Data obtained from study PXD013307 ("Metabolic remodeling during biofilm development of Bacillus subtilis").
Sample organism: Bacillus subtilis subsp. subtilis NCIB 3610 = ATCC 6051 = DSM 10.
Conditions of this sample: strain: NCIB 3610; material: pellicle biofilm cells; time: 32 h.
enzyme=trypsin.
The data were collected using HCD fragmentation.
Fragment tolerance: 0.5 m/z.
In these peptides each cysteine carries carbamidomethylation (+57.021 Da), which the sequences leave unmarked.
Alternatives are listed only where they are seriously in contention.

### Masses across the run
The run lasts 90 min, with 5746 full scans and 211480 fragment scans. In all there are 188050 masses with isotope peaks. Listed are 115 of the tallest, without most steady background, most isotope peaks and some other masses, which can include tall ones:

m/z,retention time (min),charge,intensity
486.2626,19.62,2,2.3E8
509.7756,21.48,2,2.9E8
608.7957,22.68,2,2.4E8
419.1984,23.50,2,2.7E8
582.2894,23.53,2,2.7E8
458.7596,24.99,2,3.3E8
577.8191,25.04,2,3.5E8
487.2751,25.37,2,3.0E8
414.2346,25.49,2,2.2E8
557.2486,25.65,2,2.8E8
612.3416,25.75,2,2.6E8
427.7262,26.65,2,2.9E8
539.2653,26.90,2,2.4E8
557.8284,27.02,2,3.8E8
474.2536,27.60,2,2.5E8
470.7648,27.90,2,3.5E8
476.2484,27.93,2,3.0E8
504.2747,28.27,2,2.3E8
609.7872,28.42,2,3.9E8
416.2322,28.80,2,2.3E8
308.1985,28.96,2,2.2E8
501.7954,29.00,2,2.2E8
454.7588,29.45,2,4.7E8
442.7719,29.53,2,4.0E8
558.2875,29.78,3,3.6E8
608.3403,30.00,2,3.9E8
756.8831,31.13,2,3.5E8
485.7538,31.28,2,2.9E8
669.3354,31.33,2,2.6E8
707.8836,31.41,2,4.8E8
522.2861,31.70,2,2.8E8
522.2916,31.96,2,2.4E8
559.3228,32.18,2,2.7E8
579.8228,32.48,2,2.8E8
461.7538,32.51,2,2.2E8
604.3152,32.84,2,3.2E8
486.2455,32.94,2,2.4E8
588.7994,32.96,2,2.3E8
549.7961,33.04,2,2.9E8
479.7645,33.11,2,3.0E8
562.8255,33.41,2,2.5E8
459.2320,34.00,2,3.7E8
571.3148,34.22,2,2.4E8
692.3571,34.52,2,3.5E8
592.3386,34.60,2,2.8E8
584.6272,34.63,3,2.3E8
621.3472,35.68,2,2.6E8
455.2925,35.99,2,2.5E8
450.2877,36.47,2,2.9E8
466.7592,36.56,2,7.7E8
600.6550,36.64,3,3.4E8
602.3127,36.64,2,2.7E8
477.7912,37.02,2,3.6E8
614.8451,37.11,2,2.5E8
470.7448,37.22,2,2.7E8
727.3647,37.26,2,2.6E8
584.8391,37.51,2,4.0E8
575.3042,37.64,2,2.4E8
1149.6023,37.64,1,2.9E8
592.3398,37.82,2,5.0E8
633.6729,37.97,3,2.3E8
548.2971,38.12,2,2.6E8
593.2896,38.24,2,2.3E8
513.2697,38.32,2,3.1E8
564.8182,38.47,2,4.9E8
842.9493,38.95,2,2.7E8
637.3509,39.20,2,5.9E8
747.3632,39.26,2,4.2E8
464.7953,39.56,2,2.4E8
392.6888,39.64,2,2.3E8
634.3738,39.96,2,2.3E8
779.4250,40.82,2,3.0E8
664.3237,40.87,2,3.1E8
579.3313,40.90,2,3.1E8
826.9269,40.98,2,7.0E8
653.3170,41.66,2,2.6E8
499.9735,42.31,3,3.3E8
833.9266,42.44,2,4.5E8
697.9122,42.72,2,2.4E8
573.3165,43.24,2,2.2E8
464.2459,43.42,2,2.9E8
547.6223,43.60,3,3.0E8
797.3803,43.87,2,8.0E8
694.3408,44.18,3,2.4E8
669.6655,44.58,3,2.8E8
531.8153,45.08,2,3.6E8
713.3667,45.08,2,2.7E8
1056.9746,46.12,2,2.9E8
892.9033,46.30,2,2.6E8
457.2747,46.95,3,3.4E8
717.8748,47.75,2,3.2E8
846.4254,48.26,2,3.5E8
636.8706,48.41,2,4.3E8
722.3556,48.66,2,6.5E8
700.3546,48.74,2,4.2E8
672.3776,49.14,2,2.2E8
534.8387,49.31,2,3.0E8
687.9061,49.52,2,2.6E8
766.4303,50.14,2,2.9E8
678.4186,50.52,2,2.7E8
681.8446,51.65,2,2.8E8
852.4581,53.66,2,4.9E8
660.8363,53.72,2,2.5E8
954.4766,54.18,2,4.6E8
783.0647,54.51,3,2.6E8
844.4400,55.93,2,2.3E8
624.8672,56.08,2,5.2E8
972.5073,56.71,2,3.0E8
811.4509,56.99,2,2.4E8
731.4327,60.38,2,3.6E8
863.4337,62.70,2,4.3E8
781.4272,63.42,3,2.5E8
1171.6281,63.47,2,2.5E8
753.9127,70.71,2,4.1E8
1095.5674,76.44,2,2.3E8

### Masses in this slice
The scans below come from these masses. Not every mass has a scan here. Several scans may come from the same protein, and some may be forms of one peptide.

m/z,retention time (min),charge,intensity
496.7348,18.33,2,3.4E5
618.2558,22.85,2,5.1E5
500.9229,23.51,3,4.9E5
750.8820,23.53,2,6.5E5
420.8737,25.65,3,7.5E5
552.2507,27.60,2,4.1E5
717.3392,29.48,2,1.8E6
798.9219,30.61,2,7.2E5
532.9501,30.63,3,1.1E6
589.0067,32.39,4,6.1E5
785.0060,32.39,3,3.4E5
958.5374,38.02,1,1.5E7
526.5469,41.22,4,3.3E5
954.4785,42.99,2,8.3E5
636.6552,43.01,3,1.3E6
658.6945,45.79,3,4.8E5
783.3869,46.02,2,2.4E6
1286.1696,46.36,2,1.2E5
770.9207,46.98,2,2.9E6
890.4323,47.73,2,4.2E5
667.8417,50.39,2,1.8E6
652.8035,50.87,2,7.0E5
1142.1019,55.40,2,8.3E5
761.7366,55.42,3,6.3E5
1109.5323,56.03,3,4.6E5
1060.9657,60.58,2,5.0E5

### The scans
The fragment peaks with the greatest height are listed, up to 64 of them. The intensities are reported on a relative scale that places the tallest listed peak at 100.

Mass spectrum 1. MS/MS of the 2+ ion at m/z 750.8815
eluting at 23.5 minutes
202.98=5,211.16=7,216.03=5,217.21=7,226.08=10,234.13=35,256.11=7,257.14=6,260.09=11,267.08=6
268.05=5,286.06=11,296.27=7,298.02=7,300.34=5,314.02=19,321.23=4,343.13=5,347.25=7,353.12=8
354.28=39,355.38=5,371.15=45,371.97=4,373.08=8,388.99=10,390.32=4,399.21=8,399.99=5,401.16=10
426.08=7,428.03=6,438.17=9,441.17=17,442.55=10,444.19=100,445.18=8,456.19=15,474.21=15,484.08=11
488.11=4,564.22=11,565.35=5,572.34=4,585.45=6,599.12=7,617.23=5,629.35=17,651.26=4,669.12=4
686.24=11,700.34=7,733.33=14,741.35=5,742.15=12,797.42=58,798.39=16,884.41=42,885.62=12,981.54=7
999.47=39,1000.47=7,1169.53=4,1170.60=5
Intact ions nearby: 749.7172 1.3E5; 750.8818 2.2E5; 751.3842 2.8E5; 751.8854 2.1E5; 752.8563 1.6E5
Candidates, best first:
1. ESDGLDSPAGKPLSK, probability 99%
Protein: Polyketide synthase PksM (pksM, P40872)
Annotated peaks: 216.03 (y2-H2O), 234.13 (y2), 314.02 (b3-H2O), 347.25 (y3), 371.15 (b4-H2O), 371.97 (b4-H2O M+1), 388.99 (b4), 399.21 (y8^2), 442.55 (y9^2), 444.19 (y4), 445.18 (y4 M+1), 474.21 (a5), 484.08 (b5-H2O), 572.34 (y5), 585.45 (y12^2), 599.12 (b6-H2O), 617.23 (b6), 629.35 (y6), 686.24 (b7-H2O or y14^2), 700.34 (y7), 797.42 (y8), 798.39 (y8 M+1), 884.41 (y9), 981.54 (y10-H2O), 999.47 (y10), 1000.47 (y10 M+1), 1169.53 (y12)

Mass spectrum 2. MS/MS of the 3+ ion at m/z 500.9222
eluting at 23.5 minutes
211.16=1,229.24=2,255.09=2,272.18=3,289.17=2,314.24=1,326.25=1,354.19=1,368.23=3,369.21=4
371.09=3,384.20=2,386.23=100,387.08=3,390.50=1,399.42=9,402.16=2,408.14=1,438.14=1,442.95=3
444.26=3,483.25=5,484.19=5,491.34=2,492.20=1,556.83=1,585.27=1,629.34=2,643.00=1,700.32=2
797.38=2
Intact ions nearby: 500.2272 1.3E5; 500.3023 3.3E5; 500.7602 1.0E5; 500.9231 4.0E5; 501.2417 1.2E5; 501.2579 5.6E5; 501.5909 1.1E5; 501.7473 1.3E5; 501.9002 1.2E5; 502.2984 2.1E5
Same neutral mass as scan 1, in a different charge state and at about the same time. Recurring here: scan 1's y4, y8, y8^2 and y9^2.
Candidates, best first:
1. ESDGLDSPAGKPLSK, probability 99%
Protein: Polyketide synthase PksM (pksM, P40872)
Annotated peaks: 371.09 (b4-H2O), 399.42 (y8^2), 442.95 (y9^2), 444.26 (y4), 484.19 (b5-H2O), 797.38 (y8)

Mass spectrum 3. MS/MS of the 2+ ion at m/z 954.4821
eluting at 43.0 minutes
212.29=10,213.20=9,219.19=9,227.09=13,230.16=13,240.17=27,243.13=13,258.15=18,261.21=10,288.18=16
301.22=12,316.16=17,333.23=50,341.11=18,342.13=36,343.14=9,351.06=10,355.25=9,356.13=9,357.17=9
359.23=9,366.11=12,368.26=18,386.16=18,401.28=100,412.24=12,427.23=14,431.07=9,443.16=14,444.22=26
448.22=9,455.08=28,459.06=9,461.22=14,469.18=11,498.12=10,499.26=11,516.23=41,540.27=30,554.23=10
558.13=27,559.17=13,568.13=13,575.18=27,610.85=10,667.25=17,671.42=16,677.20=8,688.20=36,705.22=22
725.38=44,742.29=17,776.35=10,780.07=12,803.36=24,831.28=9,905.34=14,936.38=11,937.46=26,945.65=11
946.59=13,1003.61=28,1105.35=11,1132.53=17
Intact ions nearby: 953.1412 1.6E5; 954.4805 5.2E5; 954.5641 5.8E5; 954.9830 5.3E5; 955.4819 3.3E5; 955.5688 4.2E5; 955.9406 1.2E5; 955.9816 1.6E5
Candidates, best first:
1. KEQTAFAESIDLNQWK, probability 99%
Protein: Polyketide synthase PksM (pksM, P40872)
Annotated peaks: 230.16 (a2), 240.17 (b2-H2O), 258.15 (b2), 316.16 (y2-NH3), 333.23 (y2), 368.26 (b3-H2O), 386.16 (b3), 443.16 (y3-H2O), 461.22 (y3), 469.18 (b4-H2O), 540.27 (b5-H2O), 558.13 (b5), 559.17 (b5 M+1), 575.18 (y4), 688.20 (y5), 705.22 (b6), 776.35 (b7), 803.36 (y6), 905.34 (b8), 945.65 (precursor-H2O^2), 1003.61 (y8), 1105.35 (b10), 1132.53 (y9)

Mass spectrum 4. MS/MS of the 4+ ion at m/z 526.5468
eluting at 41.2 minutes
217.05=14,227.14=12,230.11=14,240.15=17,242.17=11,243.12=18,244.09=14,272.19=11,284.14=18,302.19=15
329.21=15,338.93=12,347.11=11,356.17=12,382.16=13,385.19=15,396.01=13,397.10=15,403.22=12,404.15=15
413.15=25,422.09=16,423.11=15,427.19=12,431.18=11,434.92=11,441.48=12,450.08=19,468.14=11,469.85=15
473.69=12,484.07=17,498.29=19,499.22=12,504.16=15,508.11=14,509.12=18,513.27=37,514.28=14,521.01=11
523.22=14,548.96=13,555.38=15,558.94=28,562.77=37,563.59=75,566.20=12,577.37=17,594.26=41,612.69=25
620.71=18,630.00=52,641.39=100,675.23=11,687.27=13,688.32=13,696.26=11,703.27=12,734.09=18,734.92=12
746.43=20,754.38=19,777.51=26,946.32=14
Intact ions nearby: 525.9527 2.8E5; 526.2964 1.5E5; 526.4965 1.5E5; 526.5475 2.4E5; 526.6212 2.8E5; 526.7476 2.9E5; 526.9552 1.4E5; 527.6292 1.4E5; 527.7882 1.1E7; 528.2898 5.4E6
Candidates, best first:
1. GGDGYVSGEGVGTVLLKPLRK picked at isotope +1, probability 99%
Protein: Polyketide synthase PksM (pksM, P40872)
Annotated peaks: 230.11 (b3), 450.08 (b5), 513.27 (y4), 514.28 (y4 M+1), 562.77 (y10^2), 612.69 (y11^2), 641.39 (y5), 675.23 (b8-H2O or b15^2), 734.09 (y14^2), 754.38 (y6), 777.51 (y15^2)

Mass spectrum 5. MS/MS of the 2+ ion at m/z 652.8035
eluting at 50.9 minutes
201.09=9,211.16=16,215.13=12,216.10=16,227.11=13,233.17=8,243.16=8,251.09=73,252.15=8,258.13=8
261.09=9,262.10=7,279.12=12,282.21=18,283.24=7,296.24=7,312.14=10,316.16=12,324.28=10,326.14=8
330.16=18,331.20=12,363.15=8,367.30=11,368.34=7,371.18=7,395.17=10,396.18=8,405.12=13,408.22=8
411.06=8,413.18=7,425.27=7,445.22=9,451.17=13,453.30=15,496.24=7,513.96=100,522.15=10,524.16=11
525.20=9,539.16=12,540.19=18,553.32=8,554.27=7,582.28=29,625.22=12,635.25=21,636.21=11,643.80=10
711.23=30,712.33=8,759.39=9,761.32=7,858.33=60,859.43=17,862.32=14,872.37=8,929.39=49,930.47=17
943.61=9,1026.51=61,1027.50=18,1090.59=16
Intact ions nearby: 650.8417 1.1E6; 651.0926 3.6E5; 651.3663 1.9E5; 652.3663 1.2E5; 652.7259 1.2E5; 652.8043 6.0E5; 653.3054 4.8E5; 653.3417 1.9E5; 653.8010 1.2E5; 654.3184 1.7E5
Candidates, best first:
1. DYPAFEMYLR, probability 99%
Protein: Polyketide synthase PksM (pksM, P40872)
Annotated peaks: 251.09 (a2), 261.09 (b2-H2O), 279.12 (b2), 451.17 (y3), 513.96 (y8^2), 582.28 (y4), 643.80 (precursor-H2O^2), 711.23 (y5), 712.33 (y5 M+1), 858.33 (y6), 859.43 (y6 M+1), 929.39 (y7), 930.47 (y7 M+1), 1026.51 (y8), 1027.50 (y8 M+1)

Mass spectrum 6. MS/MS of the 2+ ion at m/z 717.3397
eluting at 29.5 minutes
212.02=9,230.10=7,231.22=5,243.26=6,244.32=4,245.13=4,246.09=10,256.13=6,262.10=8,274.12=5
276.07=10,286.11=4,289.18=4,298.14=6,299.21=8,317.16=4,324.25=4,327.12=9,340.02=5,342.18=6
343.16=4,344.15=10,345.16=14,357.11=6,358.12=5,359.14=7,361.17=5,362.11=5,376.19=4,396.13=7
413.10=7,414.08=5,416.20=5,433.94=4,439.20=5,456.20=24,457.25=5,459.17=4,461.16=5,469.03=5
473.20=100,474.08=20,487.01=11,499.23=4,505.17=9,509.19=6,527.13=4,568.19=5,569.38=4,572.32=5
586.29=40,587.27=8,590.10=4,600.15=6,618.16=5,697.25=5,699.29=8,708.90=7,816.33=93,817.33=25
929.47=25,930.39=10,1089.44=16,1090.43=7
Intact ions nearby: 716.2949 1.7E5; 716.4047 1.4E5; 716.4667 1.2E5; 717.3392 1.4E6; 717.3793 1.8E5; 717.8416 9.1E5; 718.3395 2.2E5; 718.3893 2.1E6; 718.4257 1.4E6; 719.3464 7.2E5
Candidates, best first:
1. AGTDCITEIPNSR, probability 99%
Protein: Polyketide synthase PksM (pksM, P40872)
Annotated peaks: 212.02 (b3-H2O), 230.10 (b3), 262.10 (y2), 317.16 (a4), 327.12 (b4-H2O), 345.16 (b4), 359.14 (y3-NH3), 376.19 (y3), 456.20 (y4-NH3 or y8-H2O^2), 473.20 (y4), 474.08 (y4 M+1), 487.01 (b5-H2O), 505.17 (b5), 568.19 (y5-H2O), 586.29 (y5), 587.27 (y5 M+1), 600.15 (b6-H2O), 618.16 (b6), 697.25 (y6-H2O), 816.33 (y7), 817.33 (y7 M+1), 929.47 (y8), 930.39 (y8 M+1), 1089.44 (y9), 1090.43 (y9 M+1)

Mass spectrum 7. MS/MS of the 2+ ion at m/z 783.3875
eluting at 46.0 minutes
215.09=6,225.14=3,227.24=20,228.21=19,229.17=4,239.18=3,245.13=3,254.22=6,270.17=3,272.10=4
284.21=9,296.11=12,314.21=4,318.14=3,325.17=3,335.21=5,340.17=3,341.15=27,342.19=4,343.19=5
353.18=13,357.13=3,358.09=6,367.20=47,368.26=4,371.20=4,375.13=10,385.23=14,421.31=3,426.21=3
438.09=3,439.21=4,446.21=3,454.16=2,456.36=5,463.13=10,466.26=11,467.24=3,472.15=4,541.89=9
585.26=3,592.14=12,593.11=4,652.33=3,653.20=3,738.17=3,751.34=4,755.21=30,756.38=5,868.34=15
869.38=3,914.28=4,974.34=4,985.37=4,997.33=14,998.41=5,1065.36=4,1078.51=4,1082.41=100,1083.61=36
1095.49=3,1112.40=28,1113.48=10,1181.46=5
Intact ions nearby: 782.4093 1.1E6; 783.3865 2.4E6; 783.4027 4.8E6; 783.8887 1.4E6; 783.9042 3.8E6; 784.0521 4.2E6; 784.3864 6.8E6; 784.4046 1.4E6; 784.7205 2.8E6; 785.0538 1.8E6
Candidates, best first:
1. ILNLDEIYEQCR, probability 99%
Protein: Polyketide synthase PksM (pksM, P40872)
Annotated peaks: 227.24 (b2), 318.14 (y2-NH3), 335.21 (y2), 341.15 (b3), 426.21 (a4), 446.21 (y3-NH3), 454.16 (b4), 463.13 (y3), 592.14 (y4), 593.11 (y4 M+1), 738.17 (y5-NH3), 755.21 (y5), 756.38 (y5 M+1), 868.34 (y6), 869.38 (y6 M+1), 974.34 (b8), 997.33 (y7), 998.41 (y7 M+1), 1112.40 (y8), 1113.48 (y8 M+1)

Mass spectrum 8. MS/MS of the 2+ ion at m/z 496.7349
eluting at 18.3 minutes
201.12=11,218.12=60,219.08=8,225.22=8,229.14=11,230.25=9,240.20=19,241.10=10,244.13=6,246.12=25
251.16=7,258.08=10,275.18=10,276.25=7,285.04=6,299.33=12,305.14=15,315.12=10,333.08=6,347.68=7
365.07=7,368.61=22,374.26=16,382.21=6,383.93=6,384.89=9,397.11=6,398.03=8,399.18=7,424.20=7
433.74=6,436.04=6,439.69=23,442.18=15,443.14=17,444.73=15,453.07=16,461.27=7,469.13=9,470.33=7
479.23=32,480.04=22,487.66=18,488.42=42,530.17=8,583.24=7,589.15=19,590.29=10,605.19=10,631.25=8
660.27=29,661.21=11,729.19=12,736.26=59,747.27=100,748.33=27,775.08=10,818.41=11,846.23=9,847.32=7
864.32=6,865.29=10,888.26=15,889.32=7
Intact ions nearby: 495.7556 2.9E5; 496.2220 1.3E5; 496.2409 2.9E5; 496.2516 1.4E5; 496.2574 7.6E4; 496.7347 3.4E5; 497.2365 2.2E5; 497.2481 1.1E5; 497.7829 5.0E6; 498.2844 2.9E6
Candidates, best first:
1. NMSAFHSAK, probability 99%
Protein: Polyketide synthase PksM (pksM, P40872)
Annotated peaks: 218.12 (y2), 246.12 (b2), 305.14 (y3), 315.12 (b3-H2O), 333.08 (b3), 374.26 (y7^2), 424.20 (y4-H2O), 439.69 (y8^2), 442.18 (y4), 487.66 (precursor-H2O^2), 589.15 (y5), 590.29 (y5 M+1), 660.27 (y6), 661.21 (y6 M+1), 747.27 (y7), 748.33 (y7 M+1), 846.23 (b8)

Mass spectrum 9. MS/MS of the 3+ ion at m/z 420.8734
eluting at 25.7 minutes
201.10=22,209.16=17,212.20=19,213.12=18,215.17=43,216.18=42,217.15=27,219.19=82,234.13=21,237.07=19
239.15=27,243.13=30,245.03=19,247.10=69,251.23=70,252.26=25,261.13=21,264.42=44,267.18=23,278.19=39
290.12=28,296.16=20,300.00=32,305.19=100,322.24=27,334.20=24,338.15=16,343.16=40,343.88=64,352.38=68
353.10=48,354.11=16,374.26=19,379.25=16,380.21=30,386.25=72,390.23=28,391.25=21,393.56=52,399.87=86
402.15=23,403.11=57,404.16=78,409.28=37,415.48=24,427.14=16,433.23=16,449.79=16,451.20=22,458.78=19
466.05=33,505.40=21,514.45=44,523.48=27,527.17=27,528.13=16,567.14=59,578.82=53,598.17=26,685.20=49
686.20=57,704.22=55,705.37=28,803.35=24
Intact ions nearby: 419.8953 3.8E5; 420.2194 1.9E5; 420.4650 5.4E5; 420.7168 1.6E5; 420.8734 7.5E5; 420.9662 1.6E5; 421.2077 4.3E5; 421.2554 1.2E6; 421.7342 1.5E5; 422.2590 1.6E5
Candidates, best first:
1. SQELVHTGMMK, probability 99%
Protein: Polyketide synthase PksM (pksM, P40872)
Annotated peaks: 261.13 (y2-NH3), 278.19 (y2), 353.10 (y6^2), 402.15 (y7^2), 409.28 (y3), 458.78 (y8^2), 466.05 (y4), 523.48 (y9^2), 567.14 (y5), 704.22 (y6), 705.37 (y6 M+1), 803.35 (y7)

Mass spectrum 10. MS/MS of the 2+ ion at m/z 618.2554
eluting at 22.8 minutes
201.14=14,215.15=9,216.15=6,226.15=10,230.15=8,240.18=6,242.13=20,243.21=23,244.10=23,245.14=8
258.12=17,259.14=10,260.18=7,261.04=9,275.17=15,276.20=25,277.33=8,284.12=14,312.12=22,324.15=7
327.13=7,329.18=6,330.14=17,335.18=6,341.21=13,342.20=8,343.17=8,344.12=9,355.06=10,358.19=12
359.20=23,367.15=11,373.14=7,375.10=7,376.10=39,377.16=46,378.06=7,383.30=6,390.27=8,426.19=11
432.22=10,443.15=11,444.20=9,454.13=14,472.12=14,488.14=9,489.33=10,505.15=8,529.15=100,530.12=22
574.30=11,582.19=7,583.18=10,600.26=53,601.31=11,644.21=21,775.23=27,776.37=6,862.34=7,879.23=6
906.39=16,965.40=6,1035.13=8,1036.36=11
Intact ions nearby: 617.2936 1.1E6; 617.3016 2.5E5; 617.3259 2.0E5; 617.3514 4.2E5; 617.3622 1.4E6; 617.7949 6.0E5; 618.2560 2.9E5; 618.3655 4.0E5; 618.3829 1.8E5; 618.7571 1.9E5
Candidates, best first:
1. EAEMMDPQER, probability 99%
Protein: Polyketide synthase PksM (pksM, P40872)
Annotated peaks: 201.14 (b2), 312.12 (b3-H2O), 330.14 (b3), 432.22 (y3), 443.15 (b4-H2O), 529.15 (y4), 530.12 (y4 M+1), 574.30 (b5-H2O), 644.21 (y5), 775.23 (y6), 776.37 (y6 M+1), 906.39 (y7)

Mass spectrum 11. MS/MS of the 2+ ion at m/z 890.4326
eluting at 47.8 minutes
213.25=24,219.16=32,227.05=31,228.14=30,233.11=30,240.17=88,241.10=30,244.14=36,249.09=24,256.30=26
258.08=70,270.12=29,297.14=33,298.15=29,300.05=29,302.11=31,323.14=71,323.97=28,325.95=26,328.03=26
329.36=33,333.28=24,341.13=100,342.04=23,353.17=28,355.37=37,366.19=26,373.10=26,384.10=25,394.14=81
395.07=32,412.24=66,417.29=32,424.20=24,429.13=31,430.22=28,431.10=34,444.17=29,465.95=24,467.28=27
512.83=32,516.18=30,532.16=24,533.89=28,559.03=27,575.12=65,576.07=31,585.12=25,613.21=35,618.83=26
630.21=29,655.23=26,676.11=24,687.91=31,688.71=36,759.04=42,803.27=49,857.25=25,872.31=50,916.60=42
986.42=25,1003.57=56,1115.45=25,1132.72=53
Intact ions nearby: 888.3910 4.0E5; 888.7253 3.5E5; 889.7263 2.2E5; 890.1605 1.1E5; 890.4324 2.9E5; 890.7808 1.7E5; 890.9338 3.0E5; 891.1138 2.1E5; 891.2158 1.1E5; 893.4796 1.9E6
Against scan 3, this peptide measures about 128.10 Da lighter. Recurring here: that scan's y2, y4, y6, y8 and y9. Moved by the same mass: that scan's b3 to 258.08 (b2 here).
Candidates, best first:
1. EQTAFAESIDLNQWK, probability 99%
Protein: Polyketide synthase PksM (pksM, P40872)
Annotated peaks: 240.17 (b2-H2O), 258.08 (b2), 333.28 (y2), 341.13 (b3-H2O), 412.24 (b4-H2O), 444.17 (y3-NH3), 575.12 (y4), 576.07 (y4 M+1), 630.21 (b6-H2O), 676.11 (y11^2), 803.27 (y6), 916.60 (y7), 986.42 (y8-NH3), 1003.57 (y8), 1115.45 (y9-NH3), 1132.72 (y9)

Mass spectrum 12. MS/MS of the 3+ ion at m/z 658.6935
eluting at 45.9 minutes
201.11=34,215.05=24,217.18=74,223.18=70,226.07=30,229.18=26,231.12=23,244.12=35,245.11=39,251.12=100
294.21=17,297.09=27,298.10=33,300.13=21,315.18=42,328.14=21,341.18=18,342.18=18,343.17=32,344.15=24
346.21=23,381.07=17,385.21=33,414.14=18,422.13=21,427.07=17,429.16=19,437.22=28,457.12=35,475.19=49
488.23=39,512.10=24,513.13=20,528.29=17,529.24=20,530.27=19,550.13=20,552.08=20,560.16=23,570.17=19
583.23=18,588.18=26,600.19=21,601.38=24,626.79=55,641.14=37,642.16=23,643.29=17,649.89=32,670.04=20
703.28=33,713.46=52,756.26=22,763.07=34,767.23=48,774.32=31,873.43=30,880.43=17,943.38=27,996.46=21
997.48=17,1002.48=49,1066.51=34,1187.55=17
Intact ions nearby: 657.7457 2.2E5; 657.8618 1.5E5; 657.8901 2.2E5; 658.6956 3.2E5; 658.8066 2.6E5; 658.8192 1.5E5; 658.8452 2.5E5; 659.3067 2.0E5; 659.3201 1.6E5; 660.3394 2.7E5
Candidates, best first:
1. GGDGYVSGEGVGTVLLKPLR, probability 90%
Protein: Polyketide synthase PksM (pksM, P40872)
Annotated peaks: 385.21 (y3), 422.13 (a5 or y12-H2O^3), 670.04 (y13^2), 713.46 (y14^2), 763.07 (y15^2), 873.43 (y17^2), 996.46 (y9)

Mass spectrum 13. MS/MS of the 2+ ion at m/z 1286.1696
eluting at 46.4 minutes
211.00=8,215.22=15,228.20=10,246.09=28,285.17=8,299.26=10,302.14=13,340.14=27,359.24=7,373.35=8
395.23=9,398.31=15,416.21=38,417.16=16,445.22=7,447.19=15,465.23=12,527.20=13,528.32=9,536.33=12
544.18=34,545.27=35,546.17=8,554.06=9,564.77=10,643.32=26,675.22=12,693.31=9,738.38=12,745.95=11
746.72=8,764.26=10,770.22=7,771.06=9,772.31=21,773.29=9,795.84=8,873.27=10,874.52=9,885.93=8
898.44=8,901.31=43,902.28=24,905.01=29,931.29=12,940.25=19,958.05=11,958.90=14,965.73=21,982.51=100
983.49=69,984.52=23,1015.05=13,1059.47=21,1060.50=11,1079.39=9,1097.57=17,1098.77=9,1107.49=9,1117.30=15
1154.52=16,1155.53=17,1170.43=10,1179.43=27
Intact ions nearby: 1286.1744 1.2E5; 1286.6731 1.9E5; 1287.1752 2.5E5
Candidates, best first:
1. TISYVEAHGTGTSLGDPIEVQGLVK, probability 99%
Protein: Polyketide synthase PksM (pksM, P40872)
Annotated peaks: 246.09 (y2), 285.17 (b3-NH3), 302.14 (b3), 359.24 (y3), 416.21 (y4), 447.19 (b4-H2O), 465.23 (b4), 527.20 (y5-NH3), 544.18 (y5), 643.32 (y6), 675.22 (b6-H2O), 693.31 (b6), 764.26 (b7), 772.31 (y7), 773.29 (y7 M+1), 873.27 (a8), 901.31 (b8), 902.28 (b8 M+1), 982.51 (y9), 983.49 (y9 M+1), 1059.47 (b10), 1060.50 (b10 M+1), 1097.57 (y10), 1154.52 (y11)

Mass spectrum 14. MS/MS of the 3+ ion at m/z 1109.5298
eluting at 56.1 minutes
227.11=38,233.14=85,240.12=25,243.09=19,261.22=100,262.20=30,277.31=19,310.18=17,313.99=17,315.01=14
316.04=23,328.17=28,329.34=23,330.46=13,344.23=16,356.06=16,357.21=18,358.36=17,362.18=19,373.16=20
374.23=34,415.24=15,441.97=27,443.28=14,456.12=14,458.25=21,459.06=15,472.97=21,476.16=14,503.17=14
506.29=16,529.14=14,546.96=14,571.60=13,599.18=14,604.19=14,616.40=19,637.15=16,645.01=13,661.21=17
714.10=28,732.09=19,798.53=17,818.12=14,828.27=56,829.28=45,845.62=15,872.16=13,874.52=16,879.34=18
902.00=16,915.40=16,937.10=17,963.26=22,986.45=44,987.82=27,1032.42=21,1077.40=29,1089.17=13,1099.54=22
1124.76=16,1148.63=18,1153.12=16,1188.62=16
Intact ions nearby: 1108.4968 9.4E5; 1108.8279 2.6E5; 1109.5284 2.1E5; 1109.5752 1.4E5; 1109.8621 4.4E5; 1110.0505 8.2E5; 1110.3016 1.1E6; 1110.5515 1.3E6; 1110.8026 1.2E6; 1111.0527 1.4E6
Candidates, best first:
1. LFLETCWEAIEDAGYTPETIASPQGENKR picked at isotope +1, probability 85%
Protein: Polyketide synthase PksM (pksM, P40872)
Annotated peaks: 233.14 (a2), 243.09 (b2-H2O), 261.22 (b2), 374.23 (b3), 458.25 (y8^2), 503.17 (b4), 604.19 (b5), 828.27 (y7), 874.52 (y16^2), 915.40 (y8), 986.45 (y9), 1032.42 (y19^2), 1099.54 (y10), 1188.62 (y22^2)

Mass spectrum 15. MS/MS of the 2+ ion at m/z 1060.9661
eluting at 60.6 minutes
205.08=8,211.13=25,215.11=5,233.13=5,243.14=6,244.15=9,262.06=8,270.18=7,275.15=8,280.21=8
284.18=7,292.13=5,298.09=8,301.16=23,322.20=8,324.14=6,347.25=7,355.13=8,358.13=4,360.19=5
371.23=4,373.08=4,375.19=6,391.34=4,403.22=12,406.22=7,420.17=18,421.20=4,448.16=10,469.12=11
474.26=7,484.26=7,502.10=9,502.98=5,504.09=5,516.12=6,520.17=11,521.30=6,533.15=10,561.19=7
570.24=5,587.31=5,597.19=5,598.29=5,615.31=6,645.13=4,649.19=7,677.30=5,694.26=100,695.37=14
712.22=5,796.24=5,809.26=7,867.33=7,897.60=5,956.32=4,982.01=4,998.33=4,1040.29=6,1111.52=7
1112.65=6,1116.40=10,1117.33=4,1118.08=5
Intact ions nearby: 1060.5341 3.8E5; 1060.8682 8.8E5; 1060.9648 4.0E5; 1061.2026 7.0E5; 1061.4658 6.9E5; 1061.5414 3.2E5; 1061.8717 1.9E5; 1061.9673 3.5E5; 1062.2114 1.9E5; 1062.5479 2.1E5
Candidates, best first:
1. WGGFIEEADCFDPQFFR, probability 99%
Protein: Polyketide synthase PksM (pksM, P40872)
Annotated peaks: 244.15 (b2), 301.16 (b3), 322.20 (y2), 420.17 (a4), 448.16 (b4), 469.12 (y3), 533.15 (a5), 561.19 (b5), 597.19 (y4), 677.30 (y5-NH3), 694.26 (y5), 695.37 (y5 M+1), 809.26 (y6), 956.32 (y7), 1116.40 (y8), 1117.33 (y8 M+1)

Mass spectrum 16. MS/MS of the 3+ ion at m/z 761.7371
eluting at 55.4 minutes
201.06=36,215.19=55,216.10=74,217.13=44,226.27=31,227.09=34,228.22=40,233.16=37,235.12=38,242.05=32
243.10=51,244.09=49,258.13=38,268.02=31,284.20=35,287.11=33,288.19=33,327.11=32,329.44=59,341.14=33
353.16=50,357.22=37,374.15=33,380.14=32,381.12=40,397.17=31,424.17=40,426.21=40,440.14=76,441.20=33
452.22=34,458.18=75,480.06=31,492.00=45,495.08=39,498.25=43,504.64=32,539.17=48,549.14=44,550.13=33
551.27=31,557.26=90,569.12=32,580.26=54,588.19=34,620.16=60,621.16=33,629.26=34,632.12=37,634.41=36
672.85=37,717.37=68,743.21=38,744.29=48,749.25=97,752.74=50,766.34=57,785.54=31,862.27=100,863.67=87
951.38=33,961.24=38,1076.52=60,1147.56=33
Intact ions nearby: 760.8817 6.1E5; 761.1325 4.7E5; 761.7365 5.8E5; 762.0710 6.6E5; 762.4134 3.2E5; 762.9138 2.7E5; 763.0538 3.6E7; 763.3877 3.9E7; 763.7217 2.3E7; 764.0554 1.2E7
Candidates, best first:
1. VSGITVPSPVAQADVIEACLEK, probability 99%
Protein: Polyketide synthase PksM (pksM, P40872)
Annotated peaks: 216.10 (a3), 357.22 (b4), 458.18 (b5), 504.64 (b11^2), 549.14 (y4), 557.26 (b6), 620.16 (y5), 749.25 (y6), 862.27 (y7), 1076.52 (y9), 1147.56 (y10)

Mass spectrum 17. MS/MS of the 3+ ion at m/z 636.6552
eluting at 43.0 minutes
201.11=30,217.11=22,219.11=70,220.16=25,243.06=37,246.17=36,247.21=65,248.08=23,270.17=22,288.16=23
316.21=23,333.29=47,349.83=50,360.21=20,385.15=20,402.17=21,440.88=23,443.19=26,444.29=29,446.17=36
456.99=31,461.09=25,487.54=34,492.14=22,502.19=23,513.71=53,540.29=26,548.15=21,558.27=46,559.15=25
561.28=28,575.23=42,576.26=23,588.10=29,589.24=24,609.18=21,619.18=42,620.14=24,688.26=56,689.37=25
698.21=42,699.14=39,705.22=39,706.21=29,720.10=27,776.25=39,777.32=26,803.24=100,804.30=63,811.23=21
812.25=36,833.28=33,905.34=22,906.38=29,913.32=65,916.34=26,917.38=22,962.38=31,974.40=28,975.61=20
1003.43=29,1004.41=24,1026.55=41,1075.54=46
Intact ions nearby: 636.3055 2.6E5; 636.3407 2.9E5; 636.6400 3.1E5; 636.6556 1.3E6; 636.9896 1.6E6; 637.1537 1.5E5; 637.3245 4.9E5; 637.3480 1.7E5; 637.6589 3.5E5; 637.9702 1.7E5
The same neutral mass as scan 3, in a different charge state and at about the same time. Shared peaks include scan 3's b7, b8, y2, y3, y4, y5, y6 and y8.
Candidates, best first:
1. KEQTAFAESIDLNQWK, probability 99%
Protein: Polyketide synthase PksM (pksM, P40872)
Annotated peaks: 288.16 (y4^2), 333.29 (y2), 402.17 (y6^2), 443.19 (y3-H2O), 444.29 (b8-H2O^2 or y3-NH3), 461.09 (y3), 502.19 (y8^2), 540.29 (b5-H2O), 558.27 (b5), 575.23 (y4), 688.26 (y5), 689.37 (y5 M+1), 705.22 (b6), 776.25 (b7), 803.24 (y6), 804.30 (y6 M+1), 905.34 (b8), 916.34 (y7), 974.40 (b9-H2O), 1003.43 (y8)

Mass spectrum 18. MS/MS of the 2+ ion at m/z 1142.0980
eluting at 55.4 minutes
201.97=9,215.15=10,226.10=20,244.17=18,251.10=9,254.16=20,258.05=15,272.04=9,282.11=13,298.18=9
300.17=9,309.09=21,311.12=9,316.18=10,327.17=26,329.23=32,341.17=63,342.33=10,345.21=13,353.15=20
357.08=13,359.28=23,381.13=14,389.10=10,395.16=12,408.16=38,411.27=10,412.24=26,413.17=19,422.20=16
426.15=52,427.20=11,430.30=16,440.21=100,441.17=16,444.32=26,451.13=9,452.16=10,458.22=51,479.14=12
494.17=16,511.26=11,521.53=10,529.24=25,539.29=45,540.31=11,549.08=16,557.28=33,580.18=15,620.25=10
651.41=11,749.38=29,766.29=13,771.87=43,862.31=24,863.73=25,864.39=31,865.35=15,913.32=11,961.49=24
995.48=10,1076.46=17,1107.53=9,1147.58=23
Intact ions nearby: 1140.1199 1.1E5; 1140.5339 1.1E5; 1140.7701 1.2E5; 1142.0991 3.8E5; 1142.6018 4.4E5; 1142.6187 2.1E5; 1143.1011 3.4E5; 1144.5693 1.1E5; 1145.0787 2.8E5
Same neutral mass as scan 16, in a different charge state and at about the same time. Recurring here: scan 16's b4, b5, b6, y5, y6, y7, y9 and y10.
Candidates, best first:
1. VSGITVPSPVAQADVIEACLEK, probability 99%
Protein: Polyketide synthase PksM (pksM, P40872)
Annotated peaks: 226.10 (b3-H2O), 244.17 (b3), 329.23 (a4), 357.08 (b4), 389.10 (y3), 430.30 (a5), 440.21 (b5-H2O), 441.17 (b5-H2O M+1), 458.22 (b5), 529.24 (a6), 539.29 (b6-H2O), 540.31 (b6-H2O M+1), 557.28 (b6), 620.25 (y5), 749.38 (y6), 771.87 (y14^2), 862.31 (y7), 864.39 (y16^2), 961.49 (y8), 1076.46 (y9), 1147.58 (y10)

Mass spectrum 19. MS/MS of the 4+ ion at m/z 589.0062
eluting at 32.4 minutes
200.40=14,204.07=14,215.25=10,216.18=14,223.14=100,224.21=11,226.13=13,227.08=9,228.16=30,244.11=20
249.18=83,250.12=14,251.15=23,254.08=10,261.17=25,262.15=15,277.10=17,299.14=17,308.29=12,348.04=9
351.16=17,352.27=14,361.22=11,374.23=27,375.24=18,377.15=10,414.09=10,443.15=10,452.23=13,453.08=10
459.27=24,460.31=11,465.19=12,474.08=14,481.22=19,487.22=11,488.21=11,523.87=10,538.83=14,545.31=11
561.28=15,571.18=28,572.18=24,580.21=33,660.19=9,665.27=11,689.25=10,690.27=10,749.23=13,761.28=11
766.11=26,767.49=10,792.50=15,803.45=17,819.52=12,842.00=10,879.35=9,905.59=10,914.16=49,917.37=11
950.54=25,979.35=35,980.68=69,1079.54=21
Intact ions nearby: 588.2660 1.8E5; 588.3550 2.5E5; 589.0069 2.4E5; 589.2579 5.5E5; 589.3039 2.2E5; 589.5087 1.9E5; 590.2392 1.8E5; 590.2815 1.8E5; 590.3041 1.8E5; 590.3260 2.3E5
Candidates, best first:
1. YISYGSVGMHSSDGYCHTFGK, probability 90%
Protein: Polyketide synthase PksM (pksM, P40872)
Annotated peaks: 204.07 (y2), 249.18 (a2), 277.10 (b2), 351.16 (y3), 452.23 (y4), 749.23 (y6), 792.50 (y14^2), 842.00 (y15^2), 914.16 (y17^2)

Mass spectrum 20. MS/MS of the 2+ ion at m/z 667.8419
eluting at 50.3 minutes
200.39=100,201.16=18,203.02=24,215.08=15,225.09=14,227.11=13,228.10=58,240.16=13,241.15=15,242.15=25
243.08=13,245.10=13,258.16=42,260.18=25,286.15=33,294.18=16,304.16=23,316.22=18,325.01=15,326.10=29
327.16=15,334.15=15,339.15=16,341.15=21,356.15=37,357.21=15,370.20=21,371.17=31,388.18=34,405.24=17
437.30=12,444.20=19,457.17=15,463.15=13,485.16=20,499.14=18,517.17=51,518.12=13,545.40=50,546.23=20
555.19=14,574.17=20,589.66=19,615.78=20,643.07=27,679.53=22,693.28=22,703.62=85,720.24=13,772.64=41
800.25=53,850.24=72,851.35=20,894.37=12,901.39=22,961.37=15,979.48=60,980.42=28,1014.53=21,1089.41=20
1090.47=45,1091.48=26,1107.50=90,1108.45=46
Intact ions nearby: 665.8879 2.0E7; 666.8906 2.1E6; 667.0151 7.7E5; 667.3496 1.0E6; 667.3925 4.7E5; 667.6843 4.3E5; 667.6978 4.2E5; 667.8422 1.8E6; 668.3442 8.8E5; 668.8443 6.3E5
Candidates, best first:
1. NIQEFWEQLK, probability 99%
Protein: Polyketide synthase PksM (pksM, P40872)
Annotated peaks: 228.10 (b2), 242.15 (y2-H2O), 260.18 (y2), 339.15 (b3-NH3), 356.15 (b3), 370.20 (y3-H2O), 371.17 (y3-NH3), 388.18 (y3), 457.17 (a4), 485.16 (b4), 517.17 (y4), 518.12 (y4 M+1), 850.24 (y6), 851.35 (y6 M+1), 979.48 (y7), 980.42 (y7 M+1), 1107.50 (y8), 1108.45 (y8 M+1)

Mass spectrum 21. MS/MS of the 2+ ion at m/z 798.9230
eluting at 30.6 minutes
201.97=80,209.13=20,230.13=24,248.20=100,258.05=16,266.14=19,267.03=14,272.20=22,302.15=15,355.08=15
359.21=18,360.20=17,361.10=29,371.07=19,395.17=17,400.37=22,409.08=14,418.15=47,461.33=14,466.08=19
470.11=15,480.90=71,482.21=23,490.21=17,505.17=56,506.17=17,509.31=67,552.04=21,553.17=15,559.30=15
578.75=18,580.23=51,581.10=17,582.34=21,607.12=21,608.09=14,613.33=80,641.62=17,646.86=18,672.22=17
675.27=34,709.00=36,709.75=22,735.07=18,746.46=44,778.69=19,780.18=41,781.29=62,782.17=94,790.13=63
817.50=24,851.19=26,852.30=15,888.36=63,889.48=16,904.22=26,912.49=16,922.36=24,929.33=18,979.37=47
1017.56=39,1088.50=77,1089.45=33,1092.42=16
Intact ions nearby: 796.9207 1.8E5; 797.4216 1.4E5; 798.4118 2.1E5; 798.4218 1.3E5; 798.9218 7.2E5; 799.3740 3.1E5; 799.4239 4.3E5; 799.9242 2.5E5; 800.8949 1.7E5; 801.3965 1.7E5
Candidates, best first:
1. SNIGHAEAAAGISGLTK, probability 99%
Protein: Polyketide synthase PksM (pksM, P40872)
Annotated peaks: 201.97 (b2), 230.13 (y2-H2O), 248.20 (y2), 355.08 (b4-NH3), 361.10 (y3), 418.15 (y4), 505.17 (y5), 506.17 (y5 M+1), 509.31 (b5 or y11^2), 552.04 (a6), 580.23 (b6), 581.10 (b6 M+1), 613.33 (y13^2), 675.27 (y7), 709.00 (b7), 746.46 (y8), 780.18 (b8), 790.13 (precursor-H2O^2), 817.50 (y9), 851.19 (b9), 852.30 (b9 M+1), 888.36 (y10), 889.48 (y10 M+1), 904.22 (b10-H2O), 922.36 (b10), 979.37 (b11), 1017.56 (y11), 1088.50 (y12), 1089.45 (y12 M+1), 1092.42 (b12)

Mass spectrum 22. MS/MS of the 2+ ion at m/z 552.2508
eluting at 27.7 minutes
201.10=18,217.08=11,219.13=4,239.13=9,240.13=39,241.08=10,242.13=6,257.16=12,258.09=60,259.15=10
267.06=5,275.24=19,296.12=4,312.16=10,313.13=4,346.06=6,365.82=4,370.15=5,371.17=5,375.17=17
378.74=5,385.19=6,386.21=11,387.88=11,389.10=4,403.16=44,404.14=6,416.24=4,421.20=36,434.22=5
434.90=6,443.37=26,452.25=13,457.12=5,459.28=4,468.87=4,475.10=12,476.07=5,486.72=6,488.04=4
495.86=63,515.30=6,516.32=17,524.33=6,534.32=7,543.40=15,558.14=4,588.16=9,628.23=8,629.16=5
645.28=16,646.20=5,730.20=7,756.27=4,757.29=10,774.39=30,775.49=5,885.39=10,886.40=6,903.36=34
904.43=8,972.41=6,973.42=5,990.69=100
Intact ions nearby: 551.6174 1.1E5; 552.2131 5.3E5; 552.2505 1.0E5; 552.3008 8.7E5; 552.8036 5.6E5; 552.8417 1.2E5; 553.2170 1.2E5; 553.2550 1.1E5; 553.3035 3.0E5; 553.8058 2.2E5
Candidates, best first:
1. [-17.0265]-QYVTADMHR, probability 98%
Protein: Polyketide synthase PksM (pksM, P40872)
Annotated peaks: 257.16 (b2-H2O), 258.09 (b2-NH3), 275.24 (b2), 312.16 (y2), 365.82 (y6^2), 443.37 (y3), 475.10 (b4), 476.07 (b4 M+1), 543.40 (precursor-H2O^2), 774.39 (b7-H2O), 775.49 (b7-H2O M+1)

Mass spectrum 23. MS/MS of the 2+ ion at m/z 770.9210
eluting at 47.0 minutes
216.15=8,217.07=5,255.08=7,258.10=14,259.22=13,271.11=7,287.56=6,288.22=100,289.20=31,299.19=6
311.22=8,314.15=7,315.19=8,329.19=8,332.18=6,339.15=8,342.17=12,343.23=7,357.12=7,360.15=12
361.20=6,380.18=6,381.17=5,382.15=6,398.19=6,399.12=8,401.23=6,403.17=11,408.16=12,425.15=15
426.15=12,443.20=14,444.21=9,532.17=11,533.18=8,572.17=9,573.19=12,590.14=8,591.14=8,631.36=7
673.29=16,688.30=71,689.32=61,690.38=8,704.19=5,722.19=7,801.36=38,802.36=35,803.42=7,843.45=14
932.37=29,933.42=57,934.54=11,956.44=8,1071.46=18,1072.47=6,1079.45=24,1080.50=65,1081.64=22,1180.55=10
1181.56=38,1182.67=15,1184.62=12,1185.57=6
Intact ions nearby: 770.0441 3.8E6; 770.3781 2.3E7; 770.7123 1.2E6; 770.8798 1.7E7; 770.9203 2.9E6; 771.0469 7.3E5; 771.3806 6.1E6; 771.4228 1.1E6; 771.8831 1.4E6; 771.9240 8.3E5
Candidates, best first:
1. EGAVIDLAVGQEALR, probability 99%
Protein: Polyketide synthase PksM (pksM, P40872)
Annotated peaks: 258.10 (b3), 271.11 (y2-NH3), 288.22 (y2), 329.19 (a4), 339.15 (b4-H2O), 342.17 (y3-NH3), 357.12 (b4), 673.29 (y6), 843.45 (y8), 956.44 (y9), 1071.46 (y10), 1072.47 (y10 M+1), 1184.62 (y11), 1185.57 (y11 M+1)

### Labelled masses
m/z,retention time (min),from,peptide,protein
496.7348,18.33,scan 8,NMSAFHSAK,pksM
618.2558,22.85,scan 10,EAEMMDPQER,pksM
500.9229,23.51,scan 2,ESDGLDSPAGKPLSK,pksM
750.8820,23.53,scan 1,ESDGLDSPAGKPLSK,pksM
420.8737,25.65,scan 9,SQELVHTGMMK,pksM
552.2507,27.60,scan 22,[-17.0265]-QYVTADMHR,pksM
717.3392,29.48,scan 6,AGTDCITEIPNSR,pksM
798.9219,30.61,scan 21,SNIGHAEAAAGISGLTK,pksM
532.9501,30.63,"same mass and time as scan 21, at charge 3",SNIGHAEAAAGISGLTK,pksM
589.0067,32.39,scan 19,YISYGSVGMHSSDGYCHTFGK,pksM
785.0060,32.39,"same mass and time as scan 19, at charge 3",YISYGSVGMHSSDGYCHTFGK,pksM
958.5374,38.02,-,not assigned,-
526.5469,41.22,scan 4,GGDGYVSGEGVGTVLLKPLRK picked at isotope +1,pksM
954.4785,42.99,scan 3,KEQTAFAESIDLNQWK,pksM
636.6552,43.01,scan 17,KEQTAFAESIDLNQWK,pksM
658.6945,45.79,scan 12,GGDGYVSGEGVGTVLLKPLR,pksM
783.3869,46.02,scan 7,ILNLDEIYEQCR,pksM
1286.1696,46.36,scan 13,TISYVEAHGTGTSLGDPIEVQGLVK,pksM
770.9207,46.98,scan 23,EGAVIDLAVGQEALR,pksM
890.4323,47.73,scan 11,EQTAFAESIDLNQWK,pksM
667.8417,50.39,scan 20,NIQEFWEQLK,pksM
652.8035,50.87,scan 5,DYPAFEMYLR,pksM
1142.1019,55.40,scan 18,VSGITVPSPVAQADVIEACLEK,pksM
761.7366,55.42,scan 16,VSGITVPSPVAQADVIEACLEK,pksM
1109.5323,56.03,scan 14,LFLETCWEAIEDAGYTPETIASPQGENKR picked at isotope +1,pksM
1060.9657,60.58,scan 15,WGGFIEEADCFDPQFFR,pksM

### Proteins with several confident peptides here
- Scans 1, 2, 3, 4, 5, 6, 7, 8, 9, 10, 11, 12, 13, 14, 15, 16, 17, 18, 19, 20, 21, 22 and 23: 20 peptides of Polyketide synthase PksM (pksM, P40872). These scans cover residues 101-125, 131-153, 163-177, 267-275, 291-300, 410-432, 437-468, 473-511, 605-646, 669-690, 697-721 and 740-756 of its 4262 residues.